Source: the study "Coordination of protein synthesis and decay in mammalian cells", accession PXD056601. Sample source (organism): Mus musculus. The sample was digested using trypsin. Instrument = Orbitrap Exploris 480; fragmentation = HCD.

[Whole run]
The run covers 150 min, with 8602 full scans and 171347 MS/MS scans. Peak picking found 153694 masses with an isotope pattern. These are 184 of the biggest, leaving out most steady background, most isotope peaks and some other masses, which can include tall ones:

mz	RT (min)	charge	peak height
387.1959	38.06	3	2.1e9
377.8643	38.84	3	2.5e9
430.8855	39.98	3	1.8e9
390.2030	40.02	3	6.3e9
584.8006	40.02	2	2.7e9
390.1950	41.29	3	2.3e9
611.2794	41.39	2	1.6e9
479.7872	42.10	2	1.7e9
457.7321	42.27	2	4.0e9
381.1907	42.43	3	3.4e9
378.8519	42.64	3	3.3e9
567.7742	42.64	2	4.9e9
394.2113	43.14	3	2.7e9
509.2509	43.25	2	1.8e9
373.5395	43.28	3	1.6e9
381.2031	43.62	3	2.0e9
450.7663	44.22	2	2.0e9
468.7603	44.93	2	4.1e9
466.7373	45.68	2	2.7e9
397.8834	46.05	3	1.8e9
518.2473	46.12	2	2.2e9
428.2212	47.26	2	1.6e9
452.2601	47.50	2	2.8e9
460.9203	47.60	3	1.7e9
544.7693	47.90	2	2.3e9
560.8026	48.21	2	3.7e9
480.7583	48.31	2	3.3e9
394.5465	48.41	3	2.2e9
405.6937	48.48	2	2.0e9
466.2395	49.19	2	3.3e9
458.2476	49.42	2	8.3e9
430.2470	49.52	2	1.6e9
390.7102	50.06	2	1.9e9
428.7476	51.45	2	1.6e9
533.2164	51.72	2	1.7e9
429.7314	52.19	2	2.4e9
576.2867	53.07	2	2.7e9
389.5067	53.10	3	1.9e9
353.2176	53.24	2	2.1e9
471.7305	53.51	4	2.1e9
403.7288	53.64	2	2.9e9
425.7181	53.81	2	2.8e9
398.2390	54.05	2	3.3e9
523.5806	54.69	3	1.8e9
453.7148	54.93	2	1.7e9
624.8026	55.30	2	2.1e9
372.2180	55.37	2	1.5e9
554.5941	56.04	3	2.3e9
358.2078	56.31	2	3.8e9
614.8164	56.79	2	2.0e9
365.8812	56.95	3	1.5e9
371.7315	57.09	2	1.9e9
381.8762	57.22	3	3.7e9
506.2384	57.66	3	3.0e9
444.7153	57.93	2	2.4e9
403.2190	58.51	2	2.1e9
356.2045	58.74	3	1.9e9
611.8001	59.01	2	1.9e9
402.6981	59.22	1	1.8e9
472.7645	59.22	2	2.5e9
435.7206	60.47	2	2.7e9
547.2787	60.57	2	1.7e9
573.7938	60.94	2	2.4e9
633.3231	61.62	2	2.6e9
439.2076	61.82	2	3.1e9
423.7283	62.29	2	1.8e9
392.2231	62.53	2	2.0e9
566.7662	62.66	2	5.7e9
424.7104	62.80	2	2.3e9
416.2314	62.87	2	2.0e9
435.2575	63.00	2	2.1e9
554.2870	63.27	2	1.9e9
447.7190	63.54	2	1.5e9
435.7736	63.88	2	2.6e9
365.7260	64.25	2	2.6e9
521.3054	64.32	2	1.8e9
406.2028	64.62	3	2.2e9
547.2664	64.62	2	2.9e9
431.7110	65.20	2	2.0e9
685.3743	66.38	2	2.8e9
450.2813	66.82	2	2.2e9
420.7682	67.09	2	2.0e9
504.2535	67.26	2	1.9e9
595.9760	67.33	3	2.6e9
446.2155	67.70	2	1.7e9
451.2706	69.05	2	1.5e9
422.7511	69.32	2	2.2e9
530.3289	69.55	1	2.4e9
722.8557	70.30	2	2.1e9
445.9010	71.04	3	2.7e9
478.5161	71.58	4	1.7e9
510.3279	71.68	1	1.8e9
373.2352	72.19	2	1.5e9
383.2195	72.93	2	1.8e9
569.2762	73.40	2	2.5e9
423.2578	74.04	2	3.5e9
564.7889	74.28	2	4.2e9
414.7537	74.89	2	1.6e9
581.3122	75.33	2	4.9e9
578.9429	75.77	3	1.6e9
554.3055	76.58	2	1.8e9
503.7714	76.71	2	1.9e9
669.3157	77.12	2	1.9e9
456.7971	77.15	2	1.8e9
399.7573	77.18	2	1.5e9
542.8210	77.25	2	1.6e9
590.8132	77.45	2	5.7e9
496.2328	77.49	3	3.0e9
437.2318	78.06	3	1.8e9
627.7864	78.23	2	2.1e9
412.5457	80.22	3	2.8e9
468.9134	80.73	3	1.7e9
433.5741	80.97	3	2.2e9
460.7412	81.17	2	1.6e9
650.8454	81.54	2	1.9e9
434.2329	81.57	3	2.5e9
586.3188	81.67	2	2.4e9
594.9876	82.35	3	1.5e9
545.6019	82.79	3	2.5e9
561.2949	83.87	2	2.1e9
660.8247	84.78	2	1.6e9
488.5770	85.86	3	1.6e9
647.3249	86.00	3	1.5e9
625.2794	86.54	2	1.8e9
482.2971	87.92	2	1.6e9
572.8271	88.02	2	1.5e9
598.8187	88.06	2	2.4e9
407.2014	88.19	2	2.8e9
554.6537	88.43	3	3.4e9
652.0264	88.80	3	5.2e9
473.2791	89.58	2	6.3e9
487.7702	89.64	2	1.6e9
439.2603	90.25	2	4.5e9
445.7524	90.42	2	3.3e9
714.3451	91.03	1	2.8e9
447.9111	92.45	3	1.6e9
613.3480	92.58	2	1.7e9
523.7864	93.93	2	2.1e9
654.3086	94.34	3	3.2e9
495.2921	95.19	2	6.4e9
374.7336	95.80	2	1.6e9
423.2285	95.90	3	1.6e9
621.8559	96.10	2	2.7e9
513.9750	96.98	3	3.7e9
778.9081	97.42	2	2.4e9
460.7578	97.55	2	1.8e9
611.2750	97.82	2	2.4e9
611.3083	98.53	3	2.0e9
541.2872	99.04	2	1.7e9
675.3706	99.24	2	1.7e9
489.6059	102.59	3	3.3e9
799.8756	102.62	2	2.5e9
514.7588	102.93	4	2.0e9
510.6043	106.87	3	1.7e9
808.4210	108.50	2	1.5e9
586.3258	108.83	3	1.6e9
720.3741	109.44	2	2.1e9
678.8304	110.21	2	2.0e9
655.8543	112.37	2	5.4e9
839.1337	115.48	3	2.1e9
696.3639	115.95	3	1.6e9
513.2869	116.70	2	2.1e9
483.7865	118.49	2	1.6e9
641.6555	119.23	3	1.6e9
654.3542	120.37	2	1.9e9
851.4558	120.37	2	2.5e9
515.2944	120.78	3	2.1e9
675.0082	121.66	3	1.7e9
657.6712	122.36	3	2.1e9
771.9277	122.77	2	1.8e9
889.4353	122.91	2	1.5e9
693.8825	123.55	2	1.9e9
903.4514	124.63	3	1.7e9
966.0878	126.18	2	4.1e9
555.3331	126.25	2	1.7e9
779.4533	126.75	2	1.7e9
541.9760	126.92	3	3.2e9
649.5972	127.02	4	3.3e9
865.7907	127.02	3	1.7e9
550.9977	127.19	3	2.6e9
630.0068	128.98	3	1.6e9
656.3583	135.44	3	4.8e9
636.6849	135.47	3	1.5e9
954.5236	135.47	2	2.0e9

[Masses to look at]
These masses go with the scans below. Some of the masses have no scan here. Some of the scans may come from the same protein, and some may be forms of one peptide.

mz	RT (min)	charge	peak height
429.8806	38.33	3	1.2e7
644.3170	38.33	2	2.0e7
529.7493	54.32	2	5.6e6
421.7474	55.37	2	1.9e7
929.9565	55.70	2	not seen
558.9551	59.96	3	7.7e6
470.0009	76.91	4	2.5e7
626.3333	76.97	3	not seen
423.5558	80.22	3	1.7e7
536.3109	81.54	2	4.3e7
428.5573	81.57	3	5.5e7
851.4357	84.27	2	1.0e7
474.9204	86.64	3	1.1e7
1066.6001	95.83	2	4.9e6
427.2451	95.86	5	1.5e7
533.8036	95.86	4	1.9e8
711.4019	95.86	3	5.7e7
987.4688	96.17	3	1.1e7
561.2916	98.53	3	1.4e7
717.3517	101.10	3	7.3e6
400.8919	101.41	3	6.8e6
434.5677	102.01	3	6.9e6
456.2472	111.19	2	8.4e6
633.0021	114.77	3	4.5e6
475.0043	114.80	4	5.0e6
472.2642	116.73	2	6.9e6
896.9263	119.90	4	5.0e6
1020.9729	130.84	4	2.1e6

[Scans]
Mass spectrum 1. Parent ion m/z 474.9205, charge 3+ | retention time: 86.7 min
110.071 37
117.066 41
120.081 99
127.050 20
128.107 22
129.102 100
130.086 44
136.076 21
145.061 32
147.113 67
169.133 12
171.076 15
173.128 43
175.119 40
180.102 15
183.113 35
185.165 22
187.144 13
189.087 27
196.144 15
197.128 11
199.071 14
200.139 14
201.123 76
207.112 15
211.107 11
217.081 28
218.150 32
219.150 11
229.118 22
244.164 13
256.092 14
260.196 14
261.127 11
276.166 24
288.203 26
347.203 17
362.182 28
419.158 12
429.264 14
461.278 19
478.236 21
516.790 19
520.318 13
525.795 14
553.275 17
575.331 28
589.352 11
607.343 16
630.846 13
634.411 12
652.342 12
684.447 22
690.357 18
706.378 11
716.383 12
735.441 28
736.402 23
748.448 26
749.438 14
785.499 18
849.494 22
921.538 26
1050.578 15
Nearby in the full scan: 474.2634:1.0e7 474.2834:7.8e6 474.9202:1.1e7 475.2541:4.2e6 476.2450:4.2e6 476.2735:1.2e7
Shortlist:
1. GSEVESVKEFLAK (prob. 99%)
Source protein: cAMP-dependent protein kinase catalytic subunit beta (Prkacb, P68181)
Peak annotations: 147.113 is y1; 218.150 is y2; 607.343 is y5; 735.441 is y6; 921.538 is y8; 461.278 is y8++; 1050.578 is y9; 525.795 is y9++; 575.331 is y10++; 145.061 is b2; 129.102 is y1-H2O; 130.086 is y1-NH3; 200.139 is y2-H2O; 201.123 is y2-NH3; 516.790 is y9-H2O++; 630.846 is y11-H2O++; 127.050 is b2-H2O; 256.092 is b3-H2O; 117.066 is a2; 120.081 is immonium F

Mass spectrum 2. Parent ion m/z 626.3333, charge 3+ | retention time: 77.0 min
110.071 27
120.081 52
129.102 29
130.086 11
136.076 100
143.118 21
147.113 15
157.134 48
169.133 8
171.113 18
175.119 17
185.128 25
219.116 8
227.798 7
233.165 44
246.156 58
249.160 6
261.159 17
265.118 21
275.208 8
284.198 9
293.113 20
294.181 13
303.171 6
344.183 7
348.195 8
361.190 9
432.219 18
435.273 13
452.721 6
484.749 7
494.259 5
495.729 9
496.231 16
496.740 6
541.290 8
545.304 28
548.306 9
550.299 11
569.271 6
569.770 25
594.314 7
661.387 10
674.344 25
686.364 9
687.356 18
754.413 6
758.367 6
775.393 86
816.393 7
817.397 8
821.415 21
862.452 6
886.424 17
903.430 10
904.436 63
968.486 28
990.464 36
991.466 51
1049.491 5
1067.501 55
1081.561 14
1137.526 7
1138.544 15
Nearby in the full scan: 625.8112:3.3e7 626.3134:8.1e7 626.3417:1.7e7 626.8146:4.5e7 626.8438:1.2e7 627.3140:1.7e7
Shortlist:
1. KKLDESIYDVAFHPSK (prob. 50%)
Source protein: Striatin-3 (Strn3, Q9ERG2), if the peptide is right
Peak annotations: 147.113 is y1; 686.364 is y6; 129.102 is b2++; 130.086 is y1-NH3; 110.071 is immonium H; 120.081 is immonium F; 136.076 is immonium Y
Further peaks fit a co-eluting peptide: IFSSEHDIFR [z=2] - 175.119 is y1; 261.159 is b2; 348.195 is b3; 435.273 is y3; 550.299 is y4; 687.356 is y5; 903.430 is y7; 990.464 is y8; 1137.526 is y9

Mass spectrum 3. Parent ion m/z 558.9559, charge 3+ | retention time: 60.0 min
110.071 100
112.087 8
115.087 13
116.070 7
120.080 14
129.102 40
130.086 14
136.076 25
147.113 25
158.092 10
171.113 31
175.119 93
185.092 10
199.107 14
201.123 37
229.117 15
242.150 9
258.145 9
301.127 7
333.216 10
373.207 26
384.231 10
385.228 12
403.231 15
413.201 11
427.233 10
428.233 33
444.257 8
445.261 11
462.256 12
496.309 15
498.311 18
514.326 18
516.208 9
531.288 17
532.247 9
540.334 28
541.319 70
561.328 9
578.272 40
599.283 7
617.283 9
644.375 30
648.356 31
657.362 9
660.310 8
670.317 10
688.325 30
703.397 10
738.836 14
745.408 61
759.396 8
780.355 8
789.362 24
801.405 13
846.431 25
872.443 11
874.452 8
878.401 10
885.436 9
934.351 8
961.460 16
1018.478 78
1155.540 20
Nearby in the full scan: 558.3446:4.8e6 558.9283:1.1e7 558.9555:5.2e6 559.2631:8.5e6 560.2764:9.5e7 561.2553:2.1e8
Shortlist:
1. AADKSGSALEPSVESVK (prob. 99%)
Source protein: Protein phosphatase 1B (Ppm1b, P36993)
Peak annotations: 147.113 is y1; 333.216 is y3; 462.256 is y4; 561.328 is y5; 648.356 is y6; 745.408 is y7; 373.207 is y7++; 874.452 is y8; 617.283 is b7; 688.325 is b8; 801.405 is b9; 129.102 is y1-H2O; 130.086 is y1-NH3; 185.092 is b4-NH3++; 599.283 is b7-H2O; 670.317 is b8-H2O; 115.087 is a2; 413.201 is internal EPSV

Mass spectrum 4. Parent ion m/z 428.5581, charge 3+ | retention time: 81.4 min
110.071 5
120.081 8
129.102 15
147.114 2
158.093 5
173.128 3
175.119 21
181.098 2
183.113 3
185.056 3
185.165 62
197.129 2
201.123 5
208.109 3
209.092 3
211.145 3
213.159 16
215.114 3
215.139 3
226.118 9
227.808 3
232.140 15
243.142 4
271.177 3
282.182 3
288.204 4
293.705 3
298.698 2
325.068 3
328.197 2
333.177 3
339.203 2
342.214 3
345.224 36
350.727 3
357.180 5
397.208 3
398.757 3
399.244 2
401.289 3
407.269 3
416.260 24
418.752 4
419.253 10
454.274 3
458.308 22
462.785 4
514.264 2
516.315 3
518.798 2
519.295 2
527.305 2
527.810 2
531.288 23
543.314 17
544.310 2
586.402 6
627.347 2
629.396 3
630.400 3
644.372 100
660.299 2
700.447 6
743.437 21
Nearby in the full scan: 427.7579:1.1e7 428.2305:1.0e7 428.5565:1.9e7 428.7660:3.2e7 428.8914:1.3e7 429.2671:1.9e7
Shortlist:
1. N(-17.03)DEELNKLLGR (prob. 70%)
Source protein: Histone H2A type 1-B (H2ac4, C0HKE1) (or a close relative), if the peptide is right
Peak annotations: 175.119 is y1; 232.140 is y2; 345.224 is y3; 458.308 is y4; 586.402 is y5; 293.705 is y5++; 700.447 is y6; 350.727 is y6++; 407.269 is y7++; 158.093 is y1-NH3; 215.114 is y2-NH3; 328.197 is y3-NH3; 342.214 is y6-NH3++; 398.757 is y7-NH3++; 462.785 is y8-H2O++; 527.305 is y9-H2O++; 325.068 is b3-NH3; 185.056 is a2; 357.180 is internal ELN; 527.810 is y9-H2O++ isotope

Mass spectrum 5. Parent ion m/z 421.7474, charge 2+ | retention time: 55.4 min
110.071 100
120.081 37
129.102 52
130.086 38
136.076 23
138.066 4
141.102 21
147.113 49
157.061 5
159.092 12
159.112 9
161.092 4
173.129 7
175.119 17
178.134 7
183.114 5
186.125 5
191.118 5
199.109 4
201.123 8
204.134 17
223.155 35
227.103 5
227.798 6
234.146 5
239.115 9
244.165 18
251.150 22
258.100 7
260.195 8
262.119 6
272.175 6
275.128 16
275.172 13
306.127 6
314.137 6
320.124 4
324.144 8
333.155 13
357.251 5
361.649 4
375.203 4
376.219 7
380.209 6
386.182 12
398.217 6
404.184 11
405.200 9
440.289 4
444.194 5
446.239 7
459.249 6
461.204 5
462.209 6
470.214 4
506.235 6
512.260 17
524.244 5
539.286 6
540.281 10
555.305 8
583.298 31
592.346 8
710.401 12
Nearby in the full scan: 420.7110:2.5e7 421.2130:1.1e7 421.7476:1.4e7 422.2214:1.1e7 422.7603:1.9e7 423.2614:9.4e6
Shortlist:
1. HIFNAIK (prob. 99%)
Source protein: Rab5 GDP/GTP exchange factor (Rabgef1, Q9JM13)
Peak annotations: 147.113 is y1; 260.195 is y2; 592.346 is y5; 251.150 is b2; 398.217 is b3; 512.260 is b4; 583.298 is b5; 129.102 is y1-H2O; 130.086 is y1-NH3; 380.209 is b3-H2O; 223.155 is a2; 555.305 is a5; 262.119 is internal FN; 333.155 is internal FNA; 375.203 is internal IFN; 446.239 is internal IFNA; 110.071 is immonium H; 120.081 is immonium F

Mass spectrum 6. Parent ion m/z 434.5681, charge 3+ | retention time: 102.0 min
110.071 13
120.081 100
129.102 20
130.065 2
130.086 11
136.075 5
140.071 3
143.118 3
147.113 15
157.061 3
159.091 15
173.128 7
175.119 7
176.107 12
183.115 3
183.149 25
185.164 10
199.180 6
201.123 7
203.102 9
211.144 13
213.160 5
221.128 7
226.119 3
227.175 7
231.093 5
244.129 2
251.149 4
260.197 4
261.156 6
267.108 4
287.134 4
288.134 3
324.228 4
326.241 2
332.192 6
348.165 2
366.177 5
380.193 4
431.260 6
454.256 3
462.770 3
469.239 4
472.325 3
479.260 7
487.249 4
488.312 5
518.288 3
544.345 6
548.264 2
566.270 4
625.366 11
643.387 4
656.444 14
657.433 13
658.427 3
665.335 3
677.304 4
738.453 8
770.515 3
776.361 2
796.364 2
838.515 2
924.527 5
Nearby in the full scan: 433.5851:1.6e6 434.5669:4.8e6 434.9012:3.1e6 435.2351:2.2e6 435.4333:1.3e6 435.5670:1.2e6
Shortlist:
1. FTEWLHEVLK (prob. 99%)
Source protein: Transcriptional regulator QRICH1 (Qrich1, Q3UA37)
Peak annotations: 147.113 is y1; 260.197 is y2; 488.312 is y4; 625.366 is y5; 738.453 is y6; 924.527 is y7; 462.770 is y7++; 129.102 is y1-H2O; 130.086 is y1-NH3; 454.256 is y7-NH3++; 518.288 is y8-H2O++; 796.364 is b6-H2O; 221.128 is a2; 185.164 is internal VL-CO; 213.160 is internal VL; 251.149 is internal LH; 267.108 is internal HE; 348.165 is internal HEV-H2O; 366.177 is internal HEV; 380.193 is internal LHE; 479.260 is internal LHEV; 566.270 is internal EWLH; 110.071 is immonium H; 120.081 is immonium F; 159.091 is immonium W

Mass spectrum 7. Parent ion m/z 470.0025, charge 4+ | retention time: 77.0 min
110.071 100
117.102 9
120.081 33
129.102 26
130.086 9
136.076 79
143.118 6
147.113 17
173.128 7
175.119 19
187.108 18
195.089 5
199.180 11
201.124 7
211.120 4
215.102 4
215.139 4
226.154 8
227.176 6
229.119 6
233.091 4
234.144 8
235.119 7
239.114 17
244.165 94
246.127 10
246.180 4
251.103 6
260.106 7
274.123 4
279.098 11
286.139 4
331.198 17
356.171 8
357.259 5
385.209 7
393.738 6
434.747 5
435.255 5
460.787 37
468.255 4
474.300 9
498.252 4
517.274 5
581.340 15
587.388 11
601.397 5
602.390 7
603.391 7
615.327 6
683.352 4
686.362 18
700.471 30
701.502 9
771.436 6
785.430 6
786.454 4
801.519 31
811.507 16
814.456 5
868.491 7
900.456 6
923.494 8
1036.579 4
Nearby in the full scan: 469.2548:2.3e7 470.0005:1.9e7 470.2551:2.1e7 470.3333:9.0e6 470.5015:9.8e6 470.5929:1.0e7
Shortlist:
1. KKLDESIYDVAFHPSK (prob. 90%)
Source protein: Striatin-3 (Strn3, Q9ERG2)
Peak annotations: 147.113 is y1; 234.144 is y2; 331.198 is y3; 468.255 is y4; 615.327 is y5; 686.362 is y6; 785.430 is y7; 900.456 is y8; 129.102 is b2++; 130.086 is y1-NH3; 286.139 is internal DVA; 356.171 is internal AFH; 110.071 is immonium H; 120.081 is immonium F; 136.076 is immonium Y

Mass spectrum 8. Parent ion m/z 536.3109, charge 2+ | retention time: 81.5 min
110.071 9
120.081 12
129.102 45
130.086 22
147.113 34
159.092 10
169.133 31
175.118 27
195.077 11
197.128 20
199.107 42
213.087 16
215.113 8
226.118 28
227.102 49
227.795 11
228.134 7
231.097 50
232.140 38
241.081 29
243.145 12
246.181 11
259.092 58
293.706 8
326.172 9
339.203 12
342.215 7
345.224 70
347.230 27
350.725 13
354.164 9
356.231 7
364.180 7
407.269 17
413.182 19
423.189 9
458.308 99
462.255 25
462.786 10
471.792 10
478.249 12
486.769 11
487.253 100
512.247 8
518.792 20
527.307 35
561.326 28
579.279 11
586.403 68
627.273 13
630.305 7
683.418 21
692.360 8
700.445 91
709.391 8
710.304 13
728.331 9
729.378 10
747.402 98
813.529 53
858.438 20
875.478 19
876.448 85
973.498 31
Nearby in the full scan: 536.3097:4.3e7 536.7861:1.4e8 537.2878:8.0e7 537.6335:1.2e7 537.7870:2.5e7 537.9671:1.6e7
Shortlist:
1. EELNKLLGR (prob. 99%)
Source protein: Histone H2A type 1-B (H2ac4, C0HKE1) (or a close relative)
Peak annotations: 175.118 is y1; 232.140 is y2; 345.224 is y3; 458.308 is y4; 586.403 is y5; 293.706 is y5++; 700.445 is y6; 350.725 is y6++; 813.529 is y7; 407.269 is y7++; 471.792 is y8++; 259.092 is b2; 215.113 is y2-NH3; 683.418 is y6-NH3; 342.215 is y6-NH3++; 462.786 is y8-H2O++; 241.081 is b2-H2O; 354.164 is b3-H2O; 709.391 is b6-H2O; 231.097 is a2; 527.307 is parent-H2O++; 228.134 is internal LN; 243.145 is internal NK; 356.231 is internal LNK

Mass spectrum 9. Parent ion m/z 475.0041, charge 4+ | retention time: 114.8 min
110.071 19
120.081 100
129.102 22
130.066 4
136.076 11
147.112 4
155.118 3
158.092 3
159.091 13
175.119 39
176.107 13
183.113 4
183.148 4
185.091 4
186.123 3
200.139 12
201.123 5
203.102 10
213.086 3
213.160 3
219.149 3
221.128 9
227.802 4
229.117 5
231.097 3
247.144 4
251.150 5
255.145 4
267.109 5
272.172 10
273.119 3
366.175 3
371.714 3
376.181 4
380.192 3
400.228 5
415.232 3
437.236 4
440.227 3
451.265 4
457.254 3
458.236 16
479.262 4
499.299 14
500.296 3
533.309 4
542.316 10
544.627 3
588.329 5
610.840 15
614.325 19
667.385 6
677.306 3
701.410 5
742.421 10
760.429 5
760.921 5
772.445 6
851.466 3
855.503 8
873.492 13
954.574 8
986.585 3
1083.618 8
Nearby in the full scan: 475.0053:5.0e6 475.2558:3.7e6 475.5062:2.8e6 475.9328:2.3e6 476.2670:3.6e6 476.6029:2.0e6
Against scan 6, the neutral mass is about 595.30 Da heavier. Moved by the same mass, divided by the ion's charge: scan 6's y1 to 742.421 (y6 here), y2 to 855.503 (y7 here), y4 to 1083.618 (y9 here), y7++ to 760.429 (y12++ here).
Shortlist:
1. FTEWLHEVLKDVQPR (prob. 99%)
Source protein: Transcriptional regulator QRICH1 (Qrich1, Q3UA37)
Peak annotations: 175.119 is y1; 272.172 is y2; 400.228 is y3; 499.299 is y4; 614.325 is y5; 742.421 is y6; 371.714 is y6++; 855.503 is y7; 954.574 is y8; 1083.618 is y9; 542.316 is y9++; 610.840 is y10++; 667.385 is y11++; 760.429 is y12++; 158.092 is y1-NH3; 255.145 is y2-NH3; 533.309 is y9-H2O++; 221.128 is a2; 201.123 is internal EV-CO; 203.102 is internal TE-CO; 213.086 is internal TE-H2O; 213.160 is internal VL; 229.117 is internal EV; 231.097 is internal TE; 251.150 is internal LH; 267.109 is internal HE; 366.175 is internal HEV; 380.192 is internal LHE; 479.262 is internal LHEV; 110.071 is immonium H; 120.081 is immonium F; 159.091 is immonium W
Further peaks fit a co-eluting peptide: NIDPLTALHYLR [z=3] - 451.265 is y3; 588.329 is y4; 701.410 is y5; 772.445 is y6; 873.492 is y7; 986.585 is y8

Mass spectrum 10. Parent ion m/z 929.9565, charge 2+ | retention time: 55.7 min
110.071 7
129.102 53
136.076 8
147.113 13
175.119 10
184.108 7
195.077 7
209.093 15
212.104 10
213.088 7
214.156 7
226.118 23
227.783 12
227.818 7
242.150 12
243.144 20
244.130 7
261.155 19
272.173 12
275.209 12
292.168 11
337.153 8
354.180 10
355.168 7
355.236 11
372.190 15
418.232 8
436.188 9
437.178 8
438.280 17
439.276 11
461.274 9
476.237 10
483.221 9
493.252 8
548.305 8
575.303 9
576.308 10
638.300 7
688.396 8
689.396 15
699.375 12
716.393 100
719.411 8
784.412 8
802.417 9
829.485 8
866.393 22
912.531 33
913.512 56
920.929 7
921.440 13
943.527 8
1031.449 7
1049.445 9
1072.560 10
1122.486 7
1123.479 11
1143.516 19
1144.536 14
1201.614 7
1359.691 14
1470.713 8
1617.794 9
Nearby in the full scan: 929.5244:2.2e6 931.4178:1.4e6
Shortlist:
1. NKEQSAEENIPASSLNK (prob. 99%)
Source protein: Integrator complex subunit 6 (Ints6, Q6PCM2)
Peak annotations: 147.113 is y1; 261.155 is y2; 461.274 is y4; 548.305 is y5; 716.393 is y7; 829.485 is y8; 943.527 is y9; 1072.560 is y10; 1201.614 is y11; 1359.691 is y13; 243.144 is b2; 372.190 is b3; 1143.516 is b10; 129.102 is y1-H2O; 244.130 is y2-NH3; 699.375 is y7-NH3; 1470.713 is y14-NH3; 226.118 is b2-NH3; 354.180 is b3-H2O; 355.168 is b3-NH3; 483.221 is b4-NH3; 921.440 is parent-NH3++

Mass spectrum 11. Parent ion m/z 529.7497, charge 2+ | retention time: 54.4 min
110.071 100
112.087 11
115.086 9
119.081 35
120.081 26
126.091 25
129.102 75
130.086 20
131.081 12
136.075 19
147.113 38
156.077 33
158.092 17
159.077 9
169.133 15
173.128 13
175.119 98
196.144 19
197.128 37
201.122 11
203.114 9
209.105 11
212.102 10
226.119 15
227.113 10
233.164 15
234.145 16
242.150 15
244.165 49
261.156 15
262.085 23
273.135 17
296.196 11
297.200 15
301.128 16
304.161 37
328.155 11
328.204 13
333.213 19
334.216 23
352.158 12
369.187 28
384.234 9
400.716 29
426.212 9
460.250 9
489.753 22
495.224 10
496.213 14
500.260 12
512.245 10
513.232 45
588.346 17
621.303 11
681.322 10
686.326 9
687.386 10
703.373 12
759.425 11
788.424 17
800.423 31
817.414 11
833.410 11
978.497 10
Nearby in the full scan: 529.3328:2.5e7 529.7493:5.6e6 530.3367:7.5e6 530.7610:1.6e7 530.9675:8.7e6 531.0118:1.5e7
Shortlist:
1. TC(+57.02)VQEITAH (prob. 20%)
2. NPIHTDM(+15.99)SK (prob. 20%)
More than one peptide fits the precursor and some of the fragments.
Source protein: Striatin-3 (Strn3, Q9ERG2) (or a close relative), if the peptide is right
Peak annotations for the leading candidate: 156.077 is y1; 227.113 is y2; 262.085 is b2; 209.105 is y2-H2O; 681.322 is y6-NH3; 110.071 is immonium H

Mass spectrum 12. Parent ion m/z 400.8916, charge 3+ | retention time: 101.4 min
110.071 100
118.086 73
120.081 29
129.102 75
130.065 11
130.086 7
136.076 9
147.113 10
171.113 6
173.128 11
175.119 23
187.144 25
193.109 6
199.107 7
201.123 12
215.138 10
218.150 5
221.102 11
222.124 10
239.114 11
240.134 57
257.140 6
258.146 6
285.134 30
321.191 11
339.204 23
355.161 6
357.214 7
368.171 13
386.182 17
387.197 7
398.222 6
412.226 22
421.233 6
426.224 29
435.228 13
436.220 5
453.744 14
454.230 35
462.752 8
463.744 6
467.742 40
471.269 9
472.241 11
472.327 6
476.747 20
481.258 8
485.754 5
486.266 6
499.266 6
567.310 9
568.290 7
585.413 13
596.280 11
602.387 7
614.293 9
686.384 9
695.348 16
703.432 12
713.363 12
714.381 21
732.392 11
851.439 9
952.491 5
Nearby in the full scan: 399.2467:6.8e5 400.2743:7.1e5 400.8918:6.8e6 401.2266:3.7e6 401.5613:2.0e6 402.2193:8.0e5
Shortlist:
1. EKVDIFHTLV (prob. 99%)
Source protein: Intraflagellar transport protein 27 homolog (Ift27, Q9D0P8)
Peak annotations: 118.086 is y1; 258.146 is b2; 357.214 is b3; 472.241 is b4; 732.392 is b6; 435.228 is b7++; 485.754 is b8++; 240.134 is b2-H2O; 339.204 is b3-H2O; 454.230 is b4-H2O; 567.310 is b5-H2O; 714.381 is b6-H2O; 851.439 is b7-H2O; 426.224 is b7-H2O++; 952.491 is b8-H2O; 476.747 is b8-H2O++; 187.144 is internal TL-CO; 215.138 is internal TL; 221.102 is internal HT-H2O; 239.114 is internal HT; 257.140 is internal FH-CO; 285.134 is internal FH; 368.171 is internal FHT-H2O; 386.182 is internal FHT; 398.222 is internal IFH; 499.266 is internal IFHT; 110.071 is immonium H; 120.081 is immonium F

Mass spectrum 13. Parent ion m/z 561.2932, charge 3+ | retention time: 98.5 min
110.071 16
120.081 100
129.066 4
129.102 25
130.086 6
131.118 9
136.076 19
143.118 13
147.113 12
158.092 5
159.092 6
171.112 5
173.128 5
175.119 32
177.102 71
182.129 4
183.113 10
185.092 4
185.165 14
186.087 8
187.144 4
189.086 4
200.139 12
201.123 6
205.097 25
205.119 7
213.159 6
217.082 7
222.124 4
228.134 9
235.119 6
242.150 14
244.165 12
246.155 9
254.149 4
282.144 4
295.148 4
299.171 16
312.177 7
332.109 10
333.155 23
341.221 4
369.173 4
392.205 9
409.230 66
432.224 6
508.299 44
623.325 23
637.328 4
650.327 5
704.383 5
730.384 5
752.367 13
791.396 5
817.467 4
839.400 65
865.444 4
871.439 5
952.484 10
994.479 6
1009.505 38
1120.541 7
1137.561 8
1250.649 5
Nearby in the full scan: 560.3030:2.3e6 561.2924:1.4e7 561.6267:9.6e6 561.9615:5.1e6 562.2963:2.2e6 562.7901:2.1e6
Shortlist:
1. GFQVLQGISEDVPHR (prob. 99%)
Source protein: Integrator complex subunit 6 (Ints6, Q6PCM2)
Peak annotations: 175.119 is y1; 312.177 is y2; 409.230 is y3; 205.119 is y3++; 508.299 is y4; 623.325 is y5; 752.367 is y6; 839.400 is y7; 952.484 is y8; 1009.505 is y9; 1137.561 is y10; 1250.649 is y11; 205.097 is b2; 333.155 is b3; 432.224 is b4; 730.384 is b7; 158.092 is y1-NH3; 295.148 is y2-NH3; 392.205 is y3-NH3; 1120.541 is y10-NH3; 177.102 is a2; 143.118 is internal GI-CO; 171.112 is internal GI; 173.128 is internal IS-CO; 183.113 is internal IS-H2O; 185.165 is internal VL-CO; 186.087 is internal QG; 189.086 is internal SE-CO; 200.139 is internal QV-CO; 201.123 is internal IS; 213.159 is internal VL; 217.082 is internal SE; 228.134 is internal QV; 235.119 is internal PH; 242.150 is internal LQ; 299.171 is internal LQG; 332.109 is internal SED; 110.071 is immonium H; 120.081 is immonium F

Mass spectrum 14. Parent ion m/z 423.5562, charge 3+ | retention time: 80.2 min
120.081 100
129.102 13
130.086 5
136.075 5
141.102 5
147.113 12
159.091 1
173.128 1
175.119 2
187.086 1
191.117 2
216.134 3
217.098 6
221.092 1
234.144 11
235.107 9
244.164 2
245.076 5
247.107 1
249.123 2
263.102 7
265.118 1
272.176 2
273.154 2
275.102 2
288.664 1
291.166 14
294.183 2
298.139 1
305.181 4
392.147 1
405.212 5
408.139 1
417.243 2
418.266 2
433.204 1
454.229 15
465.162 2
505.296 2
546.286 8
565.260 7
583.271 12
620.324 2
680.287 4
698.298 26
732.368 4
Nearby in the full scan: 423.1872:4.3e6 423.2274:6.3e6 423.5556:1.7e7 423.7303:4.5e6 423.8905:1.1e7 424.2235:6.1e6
Shortlist:
1. MKEFLDSLASK (prob. 99%)
Source protein: Transcriptional regulator QRICH1 (Qrich1, Q3UA37)
Peak annotations: 147.113 is y1; 234.144 is y2; 305.181 is y3; 418.266 is y4; 505.296 is y5; 620.324 is y6; 129.102 is y1-H2O; 130.086 is y1-NH3; 216.134 is y2-H2O; 405.212 is internal KEF; 120.081 is immonium F

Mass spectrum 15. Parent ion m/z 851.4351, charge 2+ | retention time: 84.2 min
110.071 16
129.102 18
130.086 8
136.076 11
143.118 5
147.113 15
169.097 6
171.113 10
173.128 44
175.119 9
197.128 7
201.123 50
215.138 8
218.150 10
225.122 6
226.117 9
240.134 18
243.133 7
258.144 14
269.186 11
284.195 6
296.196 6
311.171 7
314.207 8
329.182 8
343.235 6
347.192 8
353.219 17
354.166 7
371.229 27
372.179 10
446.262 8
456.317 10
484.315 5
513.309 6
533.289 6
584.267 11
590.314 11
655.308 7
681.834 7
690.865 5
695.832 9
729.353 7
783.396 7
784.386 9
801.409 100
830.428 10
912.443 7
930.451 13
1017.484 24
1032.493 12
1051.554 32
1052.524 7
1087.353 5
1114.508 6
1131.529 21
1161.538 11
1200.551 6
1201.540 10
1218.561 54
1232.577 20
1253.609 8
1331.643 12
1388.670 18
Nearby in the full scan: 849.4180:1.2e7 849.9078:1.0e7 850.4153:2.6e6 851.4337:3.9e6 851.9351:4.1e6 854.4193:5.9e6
Shortlist:
1. SLLGLSNSEPNGSVEAK (prob. 99%)
Source protein: Striatin-3 (Strn3, Q9ERG2)
Peak annotations: 147.113 is y1; 218.150 is y2; 347.192 is y3; 446.262 is y4; 533.289 is y5; 590.314 is y6; 801.409 is y8; 930.451 is y9; 1017.484 is y10; 1131.529 is y11; 1218.561 is y12; 1331.643 is y13; 1388.670 is y14; 201.123 is b2; 314.207 is b3; 371.229 is b4; 484.315 is b5; 129.102 is y1-H2O; 130.086 is y1-NH3; 329.182 is y3-H2O; 783.396 is y8-H2O; 784.386 is y8-NH3; 912.443 is y9-H2O; 1114.508 is y11-NH3; 1200.551 is y12-H2O; 1201.540 is y12-NH3; 296.196 is b3-H2O; 353.219 is b4-H2O; 173.128 is a2; 343.235 is a4; 456.317 is a5; 143.118 is internal LG-CO; 171.113 is internal LG; 240.134 is internal GLS-H2O; 258.144 is internal GLS; 284.195 is internal LLG; 584.267 is internal PNGSVE

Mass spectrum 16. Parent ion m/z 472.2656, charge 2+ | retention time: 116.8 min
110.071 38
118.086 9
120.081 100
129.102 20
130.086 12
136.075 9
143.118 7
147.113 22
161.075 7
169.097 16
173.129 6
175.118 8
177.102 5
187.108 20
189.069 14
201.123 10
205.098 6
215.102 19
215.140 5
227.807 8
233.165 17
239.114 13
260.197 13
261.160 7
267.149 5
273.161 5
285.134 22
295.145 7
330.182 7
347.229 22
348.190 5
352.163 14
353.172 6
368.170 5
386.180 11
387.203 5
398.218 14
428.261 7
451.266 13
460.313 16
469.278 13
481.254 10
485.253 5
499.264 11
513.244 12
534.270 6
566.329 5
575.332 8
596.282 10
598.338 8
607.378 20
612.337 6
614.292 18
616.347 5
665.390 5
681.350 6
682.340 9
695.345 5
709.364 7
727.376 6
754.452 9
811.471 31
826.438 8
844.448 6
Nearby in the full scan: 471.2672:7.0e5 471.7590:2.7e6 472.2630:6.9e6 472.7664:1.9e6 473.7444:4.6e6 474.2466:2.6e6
Shortlist:
1. VDIFHTLV (prob. 99%)
Source protein: Intraflagellar transport protein 27 homolog (Ift27, Q9D0P8)
Peak annotations: 118.086 is y1; 469.278 is y4; 616.347 is y5; 844.448 is y7; 215.102 is b2; 826.438 is b7; 451.266 is y4-H2O; 598.338 is y5-H2O; 695.345 is b6-H2O; 187.108 is a2; 368.170 is internal FHT-H2O; 386.180 is internal FHT; 398.218 is internal IFH; 499.264 is internal IFHT; 513.244 is internal DIFH; 110.071 is immonium H; 120.081 is immonium F

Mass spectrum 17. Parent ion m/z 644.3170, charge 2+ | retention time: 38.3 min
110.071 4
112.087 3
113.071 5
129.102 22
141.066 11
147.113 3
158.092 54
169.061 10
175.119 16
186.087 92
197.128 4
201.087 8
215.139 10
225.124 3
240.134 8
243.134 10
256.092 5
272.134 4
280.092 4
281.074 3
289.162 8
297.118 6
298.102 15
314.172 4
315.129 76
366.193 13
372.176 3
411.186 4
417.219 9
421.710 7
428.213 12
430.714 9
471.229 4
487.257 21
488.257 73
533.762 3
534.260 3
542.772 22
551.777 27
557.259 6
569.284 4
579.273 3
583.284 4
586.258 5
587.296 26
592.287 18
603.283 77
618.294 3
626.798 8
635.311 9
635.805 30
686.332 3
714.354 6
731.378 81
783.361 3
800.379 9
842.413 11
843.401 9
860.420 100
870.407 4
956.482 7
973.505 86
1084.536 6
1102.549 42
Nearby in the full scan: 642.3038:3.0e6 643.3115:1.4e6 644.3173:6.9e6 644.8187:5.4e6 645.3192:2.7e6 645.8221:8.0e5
Shortlist:
1. NAELEKDAQNR (prob. 99%)
Source protein: Transcriptional regulator QRICH1 (Qrich1, Q3UA37)
Peak annotations: 175.119 is y1; 289.162 is y2; 417.219 is y3; 488.257 is y4; 603.283 is y5; 731.378 is y6; 366.193 is y6++; 860.420 is y7; 430.714 is y7++; 973.505 is y8; 487.257 is y8++; 1102.549 is y9; 551.777 is y9++; 587.296 is y10++; 186.087 is b2; 315.129 is b3; 428.213 is b4; 557.259 is b5; 800.379 is b7; 272.134 is y2-NH3; 471.229 is y4-NH3; 586.258 is y5-NH3; 714.354 is y6-NH3; 842.413 is y7-H2O; 843.401 is y7-NH3; 421.710 is y7-H2O++; 956.482 is y8-NH3; 1084.536 is y9-H2O; 542.772 is y9-H2O++; 169.061 is b2-NH3; 297.118 is b3-H2O; 298.102 is b3-NH3; 411.186 is b4-NH3; 158.092 is a2; 635.311 is parent-H2O++; 635.805 is parent-NH3++; 201.087 is internal AE; 215.139 is internal EL-CO; 225.124 is internal EL-H2O; 243.134 is internal EL; 314.172 is internal AEL; 372.176 is internal ELE; 112.087 is immonium R-NH3

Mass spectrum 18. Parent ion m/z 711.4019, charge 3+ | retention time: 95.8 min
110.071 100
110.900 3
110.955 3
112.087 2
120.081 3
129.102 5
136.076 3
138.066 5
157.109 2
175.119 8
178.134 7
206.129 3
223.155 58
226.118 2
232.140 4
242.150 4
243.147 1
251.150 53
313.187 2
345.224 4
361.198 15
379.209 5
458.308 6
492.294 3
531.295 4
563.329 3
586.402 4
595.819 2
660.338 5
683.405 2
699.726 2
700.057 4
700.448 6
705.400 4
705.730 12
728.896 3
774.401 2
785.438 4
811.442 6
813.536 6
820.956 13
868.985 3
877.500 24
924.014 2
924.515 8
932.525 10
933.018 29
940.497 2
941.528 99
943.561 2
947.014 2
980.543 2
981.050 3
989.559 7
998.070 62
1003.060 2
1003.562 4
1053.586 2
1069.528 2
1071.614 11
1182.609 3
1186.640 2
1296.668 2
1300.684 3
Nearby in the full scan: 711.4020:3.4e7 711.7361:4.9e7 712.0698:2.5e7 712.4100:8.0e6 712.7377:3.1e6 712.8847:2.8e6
Relative to scan 8, the neutral mass is about 1060.58 Da heavier. Recurring here: that scan's y1, y2, y3, y4, y5, y6 and y7.
Shortlist:
1. HLQLAIRNDEELNKLLGR (prob. 99%)
Source protein: Histone H2A type 1-B (H2ac4, C0HKE1) (or a close relative)
Peak annotations: 175.119 is y1; 232.140 is y2; 345.224 is y3; 458.308 is y4; 586.402 is y5; 700.448 is y6; 813.536 is y7; 1071.614 is y9; 1186.640 is y10; 1300.684 is y11; 728.896 is y12++; 785.438 is y13++; 820.956 is y14++; 877.500 is y15++; 941.528 is y16++; 998.070 is y17++; 251.150 is b2; 379.209 is b3; 492.294 is b4; 563.329 is b5; 531.295 is b9++; 595.819 is b10++; 660.338 is b11++; 157.109 is y1-H2O; 868.985 is y15-NH3++; 932.525 is y16-H2O++; 933.018 is y16-NH3++; 989.559 is y17-NH3++; 361.198 is b3-H2O; 223.155 is a2; 705.400 is parent-H2O+++; 705.730 is parent-NH3+++; 242.150 is internal LQ; 243.147 is internal NK; 313.187 is internal QLA; 110.071 is immonium H; 112.087 is immonium R-NH3

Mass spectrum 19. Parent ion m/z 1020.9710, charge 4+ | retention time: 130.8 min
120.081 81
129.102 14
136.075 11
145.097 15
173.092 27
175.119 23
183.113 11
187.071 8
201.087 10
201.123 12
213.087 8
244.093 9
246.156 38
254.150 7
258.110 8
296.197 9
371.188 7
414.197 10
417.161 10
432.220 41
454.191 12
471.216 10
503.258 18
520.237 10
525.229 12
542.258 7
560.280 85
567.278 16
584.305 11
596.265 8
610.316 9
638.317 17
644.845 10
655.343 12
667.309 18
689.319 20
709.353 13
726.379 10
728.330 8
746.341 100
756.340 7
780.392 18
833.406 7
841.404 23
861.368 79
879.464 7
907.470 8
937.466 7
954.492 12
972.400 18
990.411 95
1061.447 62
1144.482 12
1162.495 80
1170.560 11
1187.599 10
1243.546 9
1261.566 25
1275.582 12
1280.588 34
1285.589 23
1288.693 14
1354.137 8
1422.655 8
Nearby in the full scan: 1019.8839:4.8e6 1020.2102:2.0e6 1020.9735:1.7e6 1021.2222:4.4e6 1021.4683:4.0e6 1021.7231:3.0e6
Shortlist:
1. IGNEGLAADLTDDPDTEEALKEFDFLVTAEDGEGAGEAR (prob. 99%)
Source protein: Striatin-3 (Strn3, Q9ERG2)
Peak annotations: 175.119 is y1; 246.156 is y2; 432.220 is y4; 503.258 is y5; 560.280 is y6; 689.319 is y7; 746.341 is y8; 861.368 is y9; 990.411 is y10; 1061.447 is y11; 1162.495 is y12; 1261.566 is y13; 414.197 is b4; 471.216 is b5; 584.305 is b6; 655.343 is b7; 726.379 is b8; 841.404 is b9; 954.492 is b10; 1170.560 is b12; 1285.589 is b13; 1280.588 is b24++; 728.330 is y8-H2O; 972.400 is y10-H2O; 1144.482 is y12-H2O; 1243.546 is y13-H2O; 454.191 is b5-NH3; 567.278 is b6-NH3; 638.317 is b7-NH3; 709.353 is b8-NH3; 937.466 is b10-NH3; 145.097 is internal TA-CO; 173.092 is internal TA; 183.113 is internal VT-H2O; 187.071 is internal EG; 201.087 is internal EA; 201.123 is internal VT; 213.087 is internal DP; 244.093 is internal NE; 258.110 is internal AAD; 417.161 is internal TAED; 520.237 is internal KEFD; 120.081 is immonium F

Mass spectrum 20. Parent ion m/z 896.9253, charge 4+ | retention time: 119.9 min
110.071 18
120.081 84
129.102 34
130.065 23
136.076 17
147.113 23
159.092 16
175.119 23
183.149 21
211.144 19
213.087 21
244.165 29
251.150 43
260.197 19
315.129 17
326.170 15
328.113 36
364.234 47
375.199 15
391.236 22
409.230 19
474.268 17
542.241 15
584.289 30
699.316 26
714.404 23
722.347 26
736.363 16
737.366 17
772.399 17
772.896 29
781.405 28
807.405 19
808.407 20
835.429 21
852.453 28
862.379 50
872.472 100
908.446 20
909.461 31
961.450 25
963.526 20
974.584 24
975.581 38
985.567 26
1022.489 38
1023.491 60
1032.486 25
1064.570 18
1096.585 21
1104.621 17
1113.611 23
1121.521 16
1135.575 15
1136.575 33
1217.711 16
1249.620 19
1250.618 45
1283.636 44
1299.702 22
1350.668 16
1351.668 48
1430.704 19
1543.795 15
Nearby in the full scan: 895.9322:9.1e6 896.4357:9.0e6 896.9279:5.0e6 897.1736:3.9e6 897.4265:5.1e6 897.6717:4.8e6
Shortlist:
1. VEMEDAHTAVVGIPHGLDNWSFFAVYDGHAGSR (prob. 60%)
Source protein: Protein phosphatase 1B (Ppm1b, P36993), if the peptide is right
Peak annotations: 175.119 is y1; 584.289 is y6; 699.316 is y7; 862.379 is y8; 961.450 is y9; 1032.486 is y10; 542.241 is b10++; 1121.521 is b21-NH3++; 110.071 is immonium H; 120.081 is immonium F; 136.076 is immonium Y; 159.092 is immonium W
Further peaks fit a co-eluting peptide: DDPLTNLNTAFDVAER [z=2] - 328.113 is b3; 375.199 is y3; 474.268 is y4; 736.363 is y6; 807.405 is y7; 908.446 is y8; 1022.489 is y9; 1135.575 is y10; 1249.620 is y11; 1350.668 is y12

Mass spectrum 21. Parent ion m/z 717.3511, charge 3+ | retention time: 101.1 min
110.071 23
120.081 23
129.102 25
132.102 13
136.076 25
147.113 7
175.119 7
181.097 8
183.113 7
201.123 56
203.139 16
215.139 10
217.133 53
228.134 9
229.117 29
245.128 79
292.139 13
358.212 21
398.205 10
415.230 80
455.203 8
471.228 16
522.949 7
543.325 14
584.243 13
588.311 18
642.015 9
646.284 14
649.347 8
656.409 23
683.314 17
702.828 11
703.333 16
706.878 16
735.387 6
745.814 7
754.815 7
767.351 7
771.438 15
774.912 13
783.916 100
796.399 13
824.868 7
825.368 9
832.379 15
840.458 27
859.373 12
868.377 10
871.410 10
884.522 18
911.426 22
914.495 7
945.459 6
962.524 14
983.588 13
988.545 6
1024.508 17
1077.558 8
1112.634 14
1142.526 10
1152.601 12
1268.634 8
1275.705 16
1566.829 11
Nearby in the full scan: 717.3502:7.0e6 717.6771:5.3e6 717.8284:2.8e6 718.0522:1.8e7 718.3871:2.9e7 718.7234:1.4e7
Shortlist:
1. LNPHKDNDGGAGDLEDSLVAL (prob. 90%)
Source protein: Protein phosphatase 1B (Ppm1b, P36993)
Peak annotations: 132.102 is y1; 203.139 is y2; 228.134 is b2; 646.284 is b13++; 702.828 is b14++; 767.351 is b15++; 824.868 is b16++; 868.377 is b17++; 859.373 is b17-H2O++; 110.071 is immonium H; 703.333 is b14++ isotope; 825.368 is b16++ isotope
Further peaks fit a co-eluting peptide: VEPFLPGHYEVLDLKPNGK [z=3] - 147.113 is y1; 229.117 is b2; 415.230 is y4; 543.325 is y5; 656.409 is y6; 771.438 is y7; 884.522 is y8; 983.588 is y9; 1112.634 is y10; 1268.634 is b11; 1566.829 is y14

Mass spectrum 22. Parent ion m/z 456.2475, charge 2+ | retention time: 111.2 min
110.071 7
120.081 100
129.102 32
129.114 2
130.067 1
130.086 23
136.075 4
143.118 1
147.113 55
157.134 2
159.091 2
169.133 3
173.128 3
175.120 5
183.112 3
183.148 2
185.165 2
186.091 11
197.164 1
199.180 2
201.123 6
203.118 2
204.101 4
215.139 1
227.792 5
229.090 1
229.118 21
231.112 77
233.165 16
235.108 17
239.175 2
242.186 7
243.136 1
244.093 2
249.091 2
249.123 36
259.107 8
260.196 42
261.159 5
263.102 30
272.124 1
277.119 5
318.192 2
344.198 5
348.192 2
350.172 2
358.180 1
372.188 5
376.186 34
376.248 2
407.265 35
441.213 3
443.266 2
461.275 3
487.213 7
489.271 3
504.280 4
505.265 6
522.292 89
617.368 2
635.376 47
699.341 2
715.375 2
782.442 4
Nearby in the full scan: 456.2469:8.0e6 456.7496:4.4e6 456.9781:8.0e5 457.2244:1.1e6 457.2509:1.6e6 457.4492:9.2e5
Shortlist:
1. EFIDFLK (prob. 99%)
Source protein: Rab5 GDP/GTP exchange factor (Rabgef1, Q9JM13)
Peak annotations: 147.113 is y1; 260.196 is y2; 407.265 is y3; 522.292 is y4; 635.376 is y5; 318.192 is y5++; 782.442 is y6; 277.119 is b2; 129.102 is y1-H2O; 130.086 is y1-NH3; 242.186 is y2-H2O; 504.280 is y4-H2O; 505.265 is y4-NH3; 617.368 is y5-H2O; 259.107 is b2-H2O; 372.188 is b3-H2O; 249.123 is a2; 201.123 is internal ID-CO; 229.118 is internal ID; 233.165 is internal FI-CO; 235.108 is internal DF-CO; 261.159 is internal FI; 263.102 is internal DF; 376.186 is internal FID; 489.271 is internal IDFL; 120.081 is immonium F

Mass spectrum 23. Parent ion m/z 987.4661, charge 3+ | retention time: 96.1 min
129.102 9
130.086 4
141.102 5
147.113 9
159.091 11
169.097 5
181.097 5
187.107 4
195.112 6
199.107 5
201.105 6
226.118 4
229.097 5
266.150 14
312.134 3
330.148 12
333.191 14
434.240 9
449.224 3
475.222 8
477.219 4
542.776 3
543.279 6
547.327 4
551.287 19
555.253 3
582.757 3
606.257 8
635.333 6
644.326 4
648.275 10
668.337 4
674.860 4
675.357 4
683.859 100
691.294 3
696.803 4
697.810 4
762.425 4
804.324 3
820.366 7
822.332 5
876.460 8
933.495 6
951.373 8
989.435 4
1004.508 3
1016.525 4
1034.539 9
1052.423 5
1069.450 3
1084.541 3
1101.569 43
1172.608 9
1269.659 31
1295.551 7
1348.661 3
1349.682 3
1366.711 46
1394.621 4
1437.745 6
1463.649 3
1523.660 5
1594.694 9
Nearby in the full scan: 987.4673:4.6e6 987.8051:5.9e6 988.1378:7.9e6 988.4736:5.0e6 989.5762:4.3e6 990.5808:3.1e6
Shortlist:
1. MPTFESEETKDVEAPPAPQNSQLTWK (prob. 99%)
Source protein: Striatin-3 (Strn3, Q9ERG2)
Peak annotations: 147.113 is y1; 333.191 is y2; 434.240 is y3; 547.327 is y4; 876.460 is y7; 1004.508 is y8; 1101.569 is y9; 551.287 is y9++; 1172.608 is y10; 1269.659 is y11; 635.333 is y11++; 1366.711 is y12; 683.859 is y12++; 1437.745 is y13; 229.097 is b2; 330.148 is b3; 477.219 is b4; 606.257 is b5; 822.332 is b7; 951.373 is b8; 1052.423 is b9; 1295.551 is b11; 648.275 is b11++; 1394.621 is b12; 697.810 is b12++; 1523.660 is b13; 1594.694 is b14; 129.102 is y1-H2O; 130.086 is y1-NH3; 1084.541 is y9-NH3; 542.776 is y9-NH3++; 1349.682 is y12-NH3; 674.860 is y12-H2O++; 312.134 is b3-H2O; 804.324 is b7-H2O; 201.105 is a2; 449.224 is a4; 141.102 is internal AP-CO; 169.097 is internal AP; 181.097 is internal PT-H2O; 195.112 is internal PP; 199.107 is internal PT; 226.118 is internal PQ; 266.150 is internal APP; 475.222 is internal PTFE; 555.253 is internal PQNSQ; 668.337 is internal PQNSQL; 691.294 is internal PTFESE; 159.091 is immonium W; 675.357 is y12-H2O++ isotope

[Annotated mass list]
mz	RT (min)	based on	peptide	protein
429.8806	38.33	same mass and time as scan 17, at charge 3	NAELEKDAQNR	Qrich1
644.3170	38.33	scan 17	NAELEKDAQNR	Qrich1
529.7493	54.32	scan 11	TC(+57.02)VQEITAH (only a guess)	Strn3 (or a close relative), if the peptide is right
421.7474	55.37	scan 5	HIFNAIK	Rabgef1
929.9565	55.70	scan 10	NKEQSAEENIPASSLNK	Ints6
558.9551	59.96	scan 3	AADKSGSALEPSVESVK	Ppm1b
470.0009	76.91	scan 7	KKLDESIYDVAFHPSK	Strn3
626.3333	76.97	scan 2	KKLDESIYDVAFHPSK (uncertain)	Strn3, if the peptide is right
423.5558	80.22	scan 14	MKEFLDSLASK	Qrich1
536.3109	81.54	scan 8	EELNKLLGR	H2ac4 (or a close relative)
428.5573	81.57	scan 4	N(-17.03)DEELNKLLGR (uncertain)	H2ac4 (or a close relative), if the peptide is right
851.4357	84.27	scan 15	SLLGLSNSEPNGSVEAK	Strn3
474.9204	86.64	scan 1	GSEVESVKEFLAK	Prkacb
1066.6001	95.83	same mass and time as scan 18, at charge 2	HLQLAIRNDEELNKLLGR	H2ac4 (or a close relative)
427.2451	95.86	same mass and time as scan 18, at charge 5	HLQLAIRNDEELNKLLGR	H2ac4 (or a close relative)
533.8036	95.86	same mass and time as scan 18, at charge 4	HLQLAIRNDEELNKLLGR	H2ac4 (or a close relative)
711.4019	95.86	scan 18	HLQLAIRNDEELNKLLGR	H2ac4 (or a close relative)
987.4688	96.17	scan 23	MPTFESEETKDVEAPPAPQNSQLTWK	Strn3
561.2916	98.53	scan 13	GFQVLQGISEDVPHR	Ints6
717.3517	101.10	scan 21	LNPHKDNDGGAGDLEDSLVAL	Ppm1b
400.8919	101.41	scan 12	EKVDIFHTLV	Ift27
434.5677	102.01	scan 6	FTEWLHEVLK	Qrich1
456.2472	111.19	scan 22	EFIDFLK	Rabgef1
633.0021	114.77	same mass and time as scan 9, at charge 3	FTEWLHEVLKDVQPR	Qrich1
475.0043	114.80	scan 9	FTEWLHEVLKDVQPR	Qrich1
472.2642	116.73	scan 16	VDIFHTLV	Ift27
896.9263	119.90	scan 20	VEMEDAHTAVVGIPHGLDNWSFFAVYDGHAGSR (uncertain)	Ppm1b, if the peptide is right
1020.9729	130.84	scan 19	IGNEGLAADLTDDPDTEEALKEFDFLVTAEDGEGAGEAR	Strn3

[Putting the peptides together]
- Scans 3 and 21: 2 peptides of Protein phosphatase 1B (Ppm1b, P36993). These scans cover residues 87-103 and 370-390 of its 390 residues. Scan 20 may belong here too.
- Scans 5 and 22: 2 peptides of Rab5 GDP/GTP exchange factor (Rabgef1, Q9JM13). These scans cover residues 141-147 and 297-303 of its 491 residues.
- Scans 6, 9, 14 and 17: 4 peptides of Transcriptional regulator QRICH1 (Qrich1, Q3UA37). These scans cover residues 27-37, 491-501 and 578-592 of its 777 residues.
- Scans 7, 15, 19 and 23: 4 peptides of Striatin-3 (Strn3, Q9ERG2). These scans cover residues 148-173, 202-218, 282-320 and 765-780 of its 796 residues. Scans 2 and 11 may belong here too.
- Scans 8 and 18: 2 peptides of Histone H2A type 1-B (H2ac4, C0HKE1). These scans cover residues 83-100 of its 130 residues. Each could also come from a close relative. Scan 4 may belong here too.
- Scans 10 and 13: 2 peptides of Integrator complex subunit 6 (Ints6, Q6PCM2). These scans cover residues 500-514 and 775-791 of its 883 residues.
- Scans 12 and 16: 2 peptides of Intraflagellar transport protein 27 homolog (Ift27, Q9D0P8). These scans cover residues 177-186 of its 186 residues.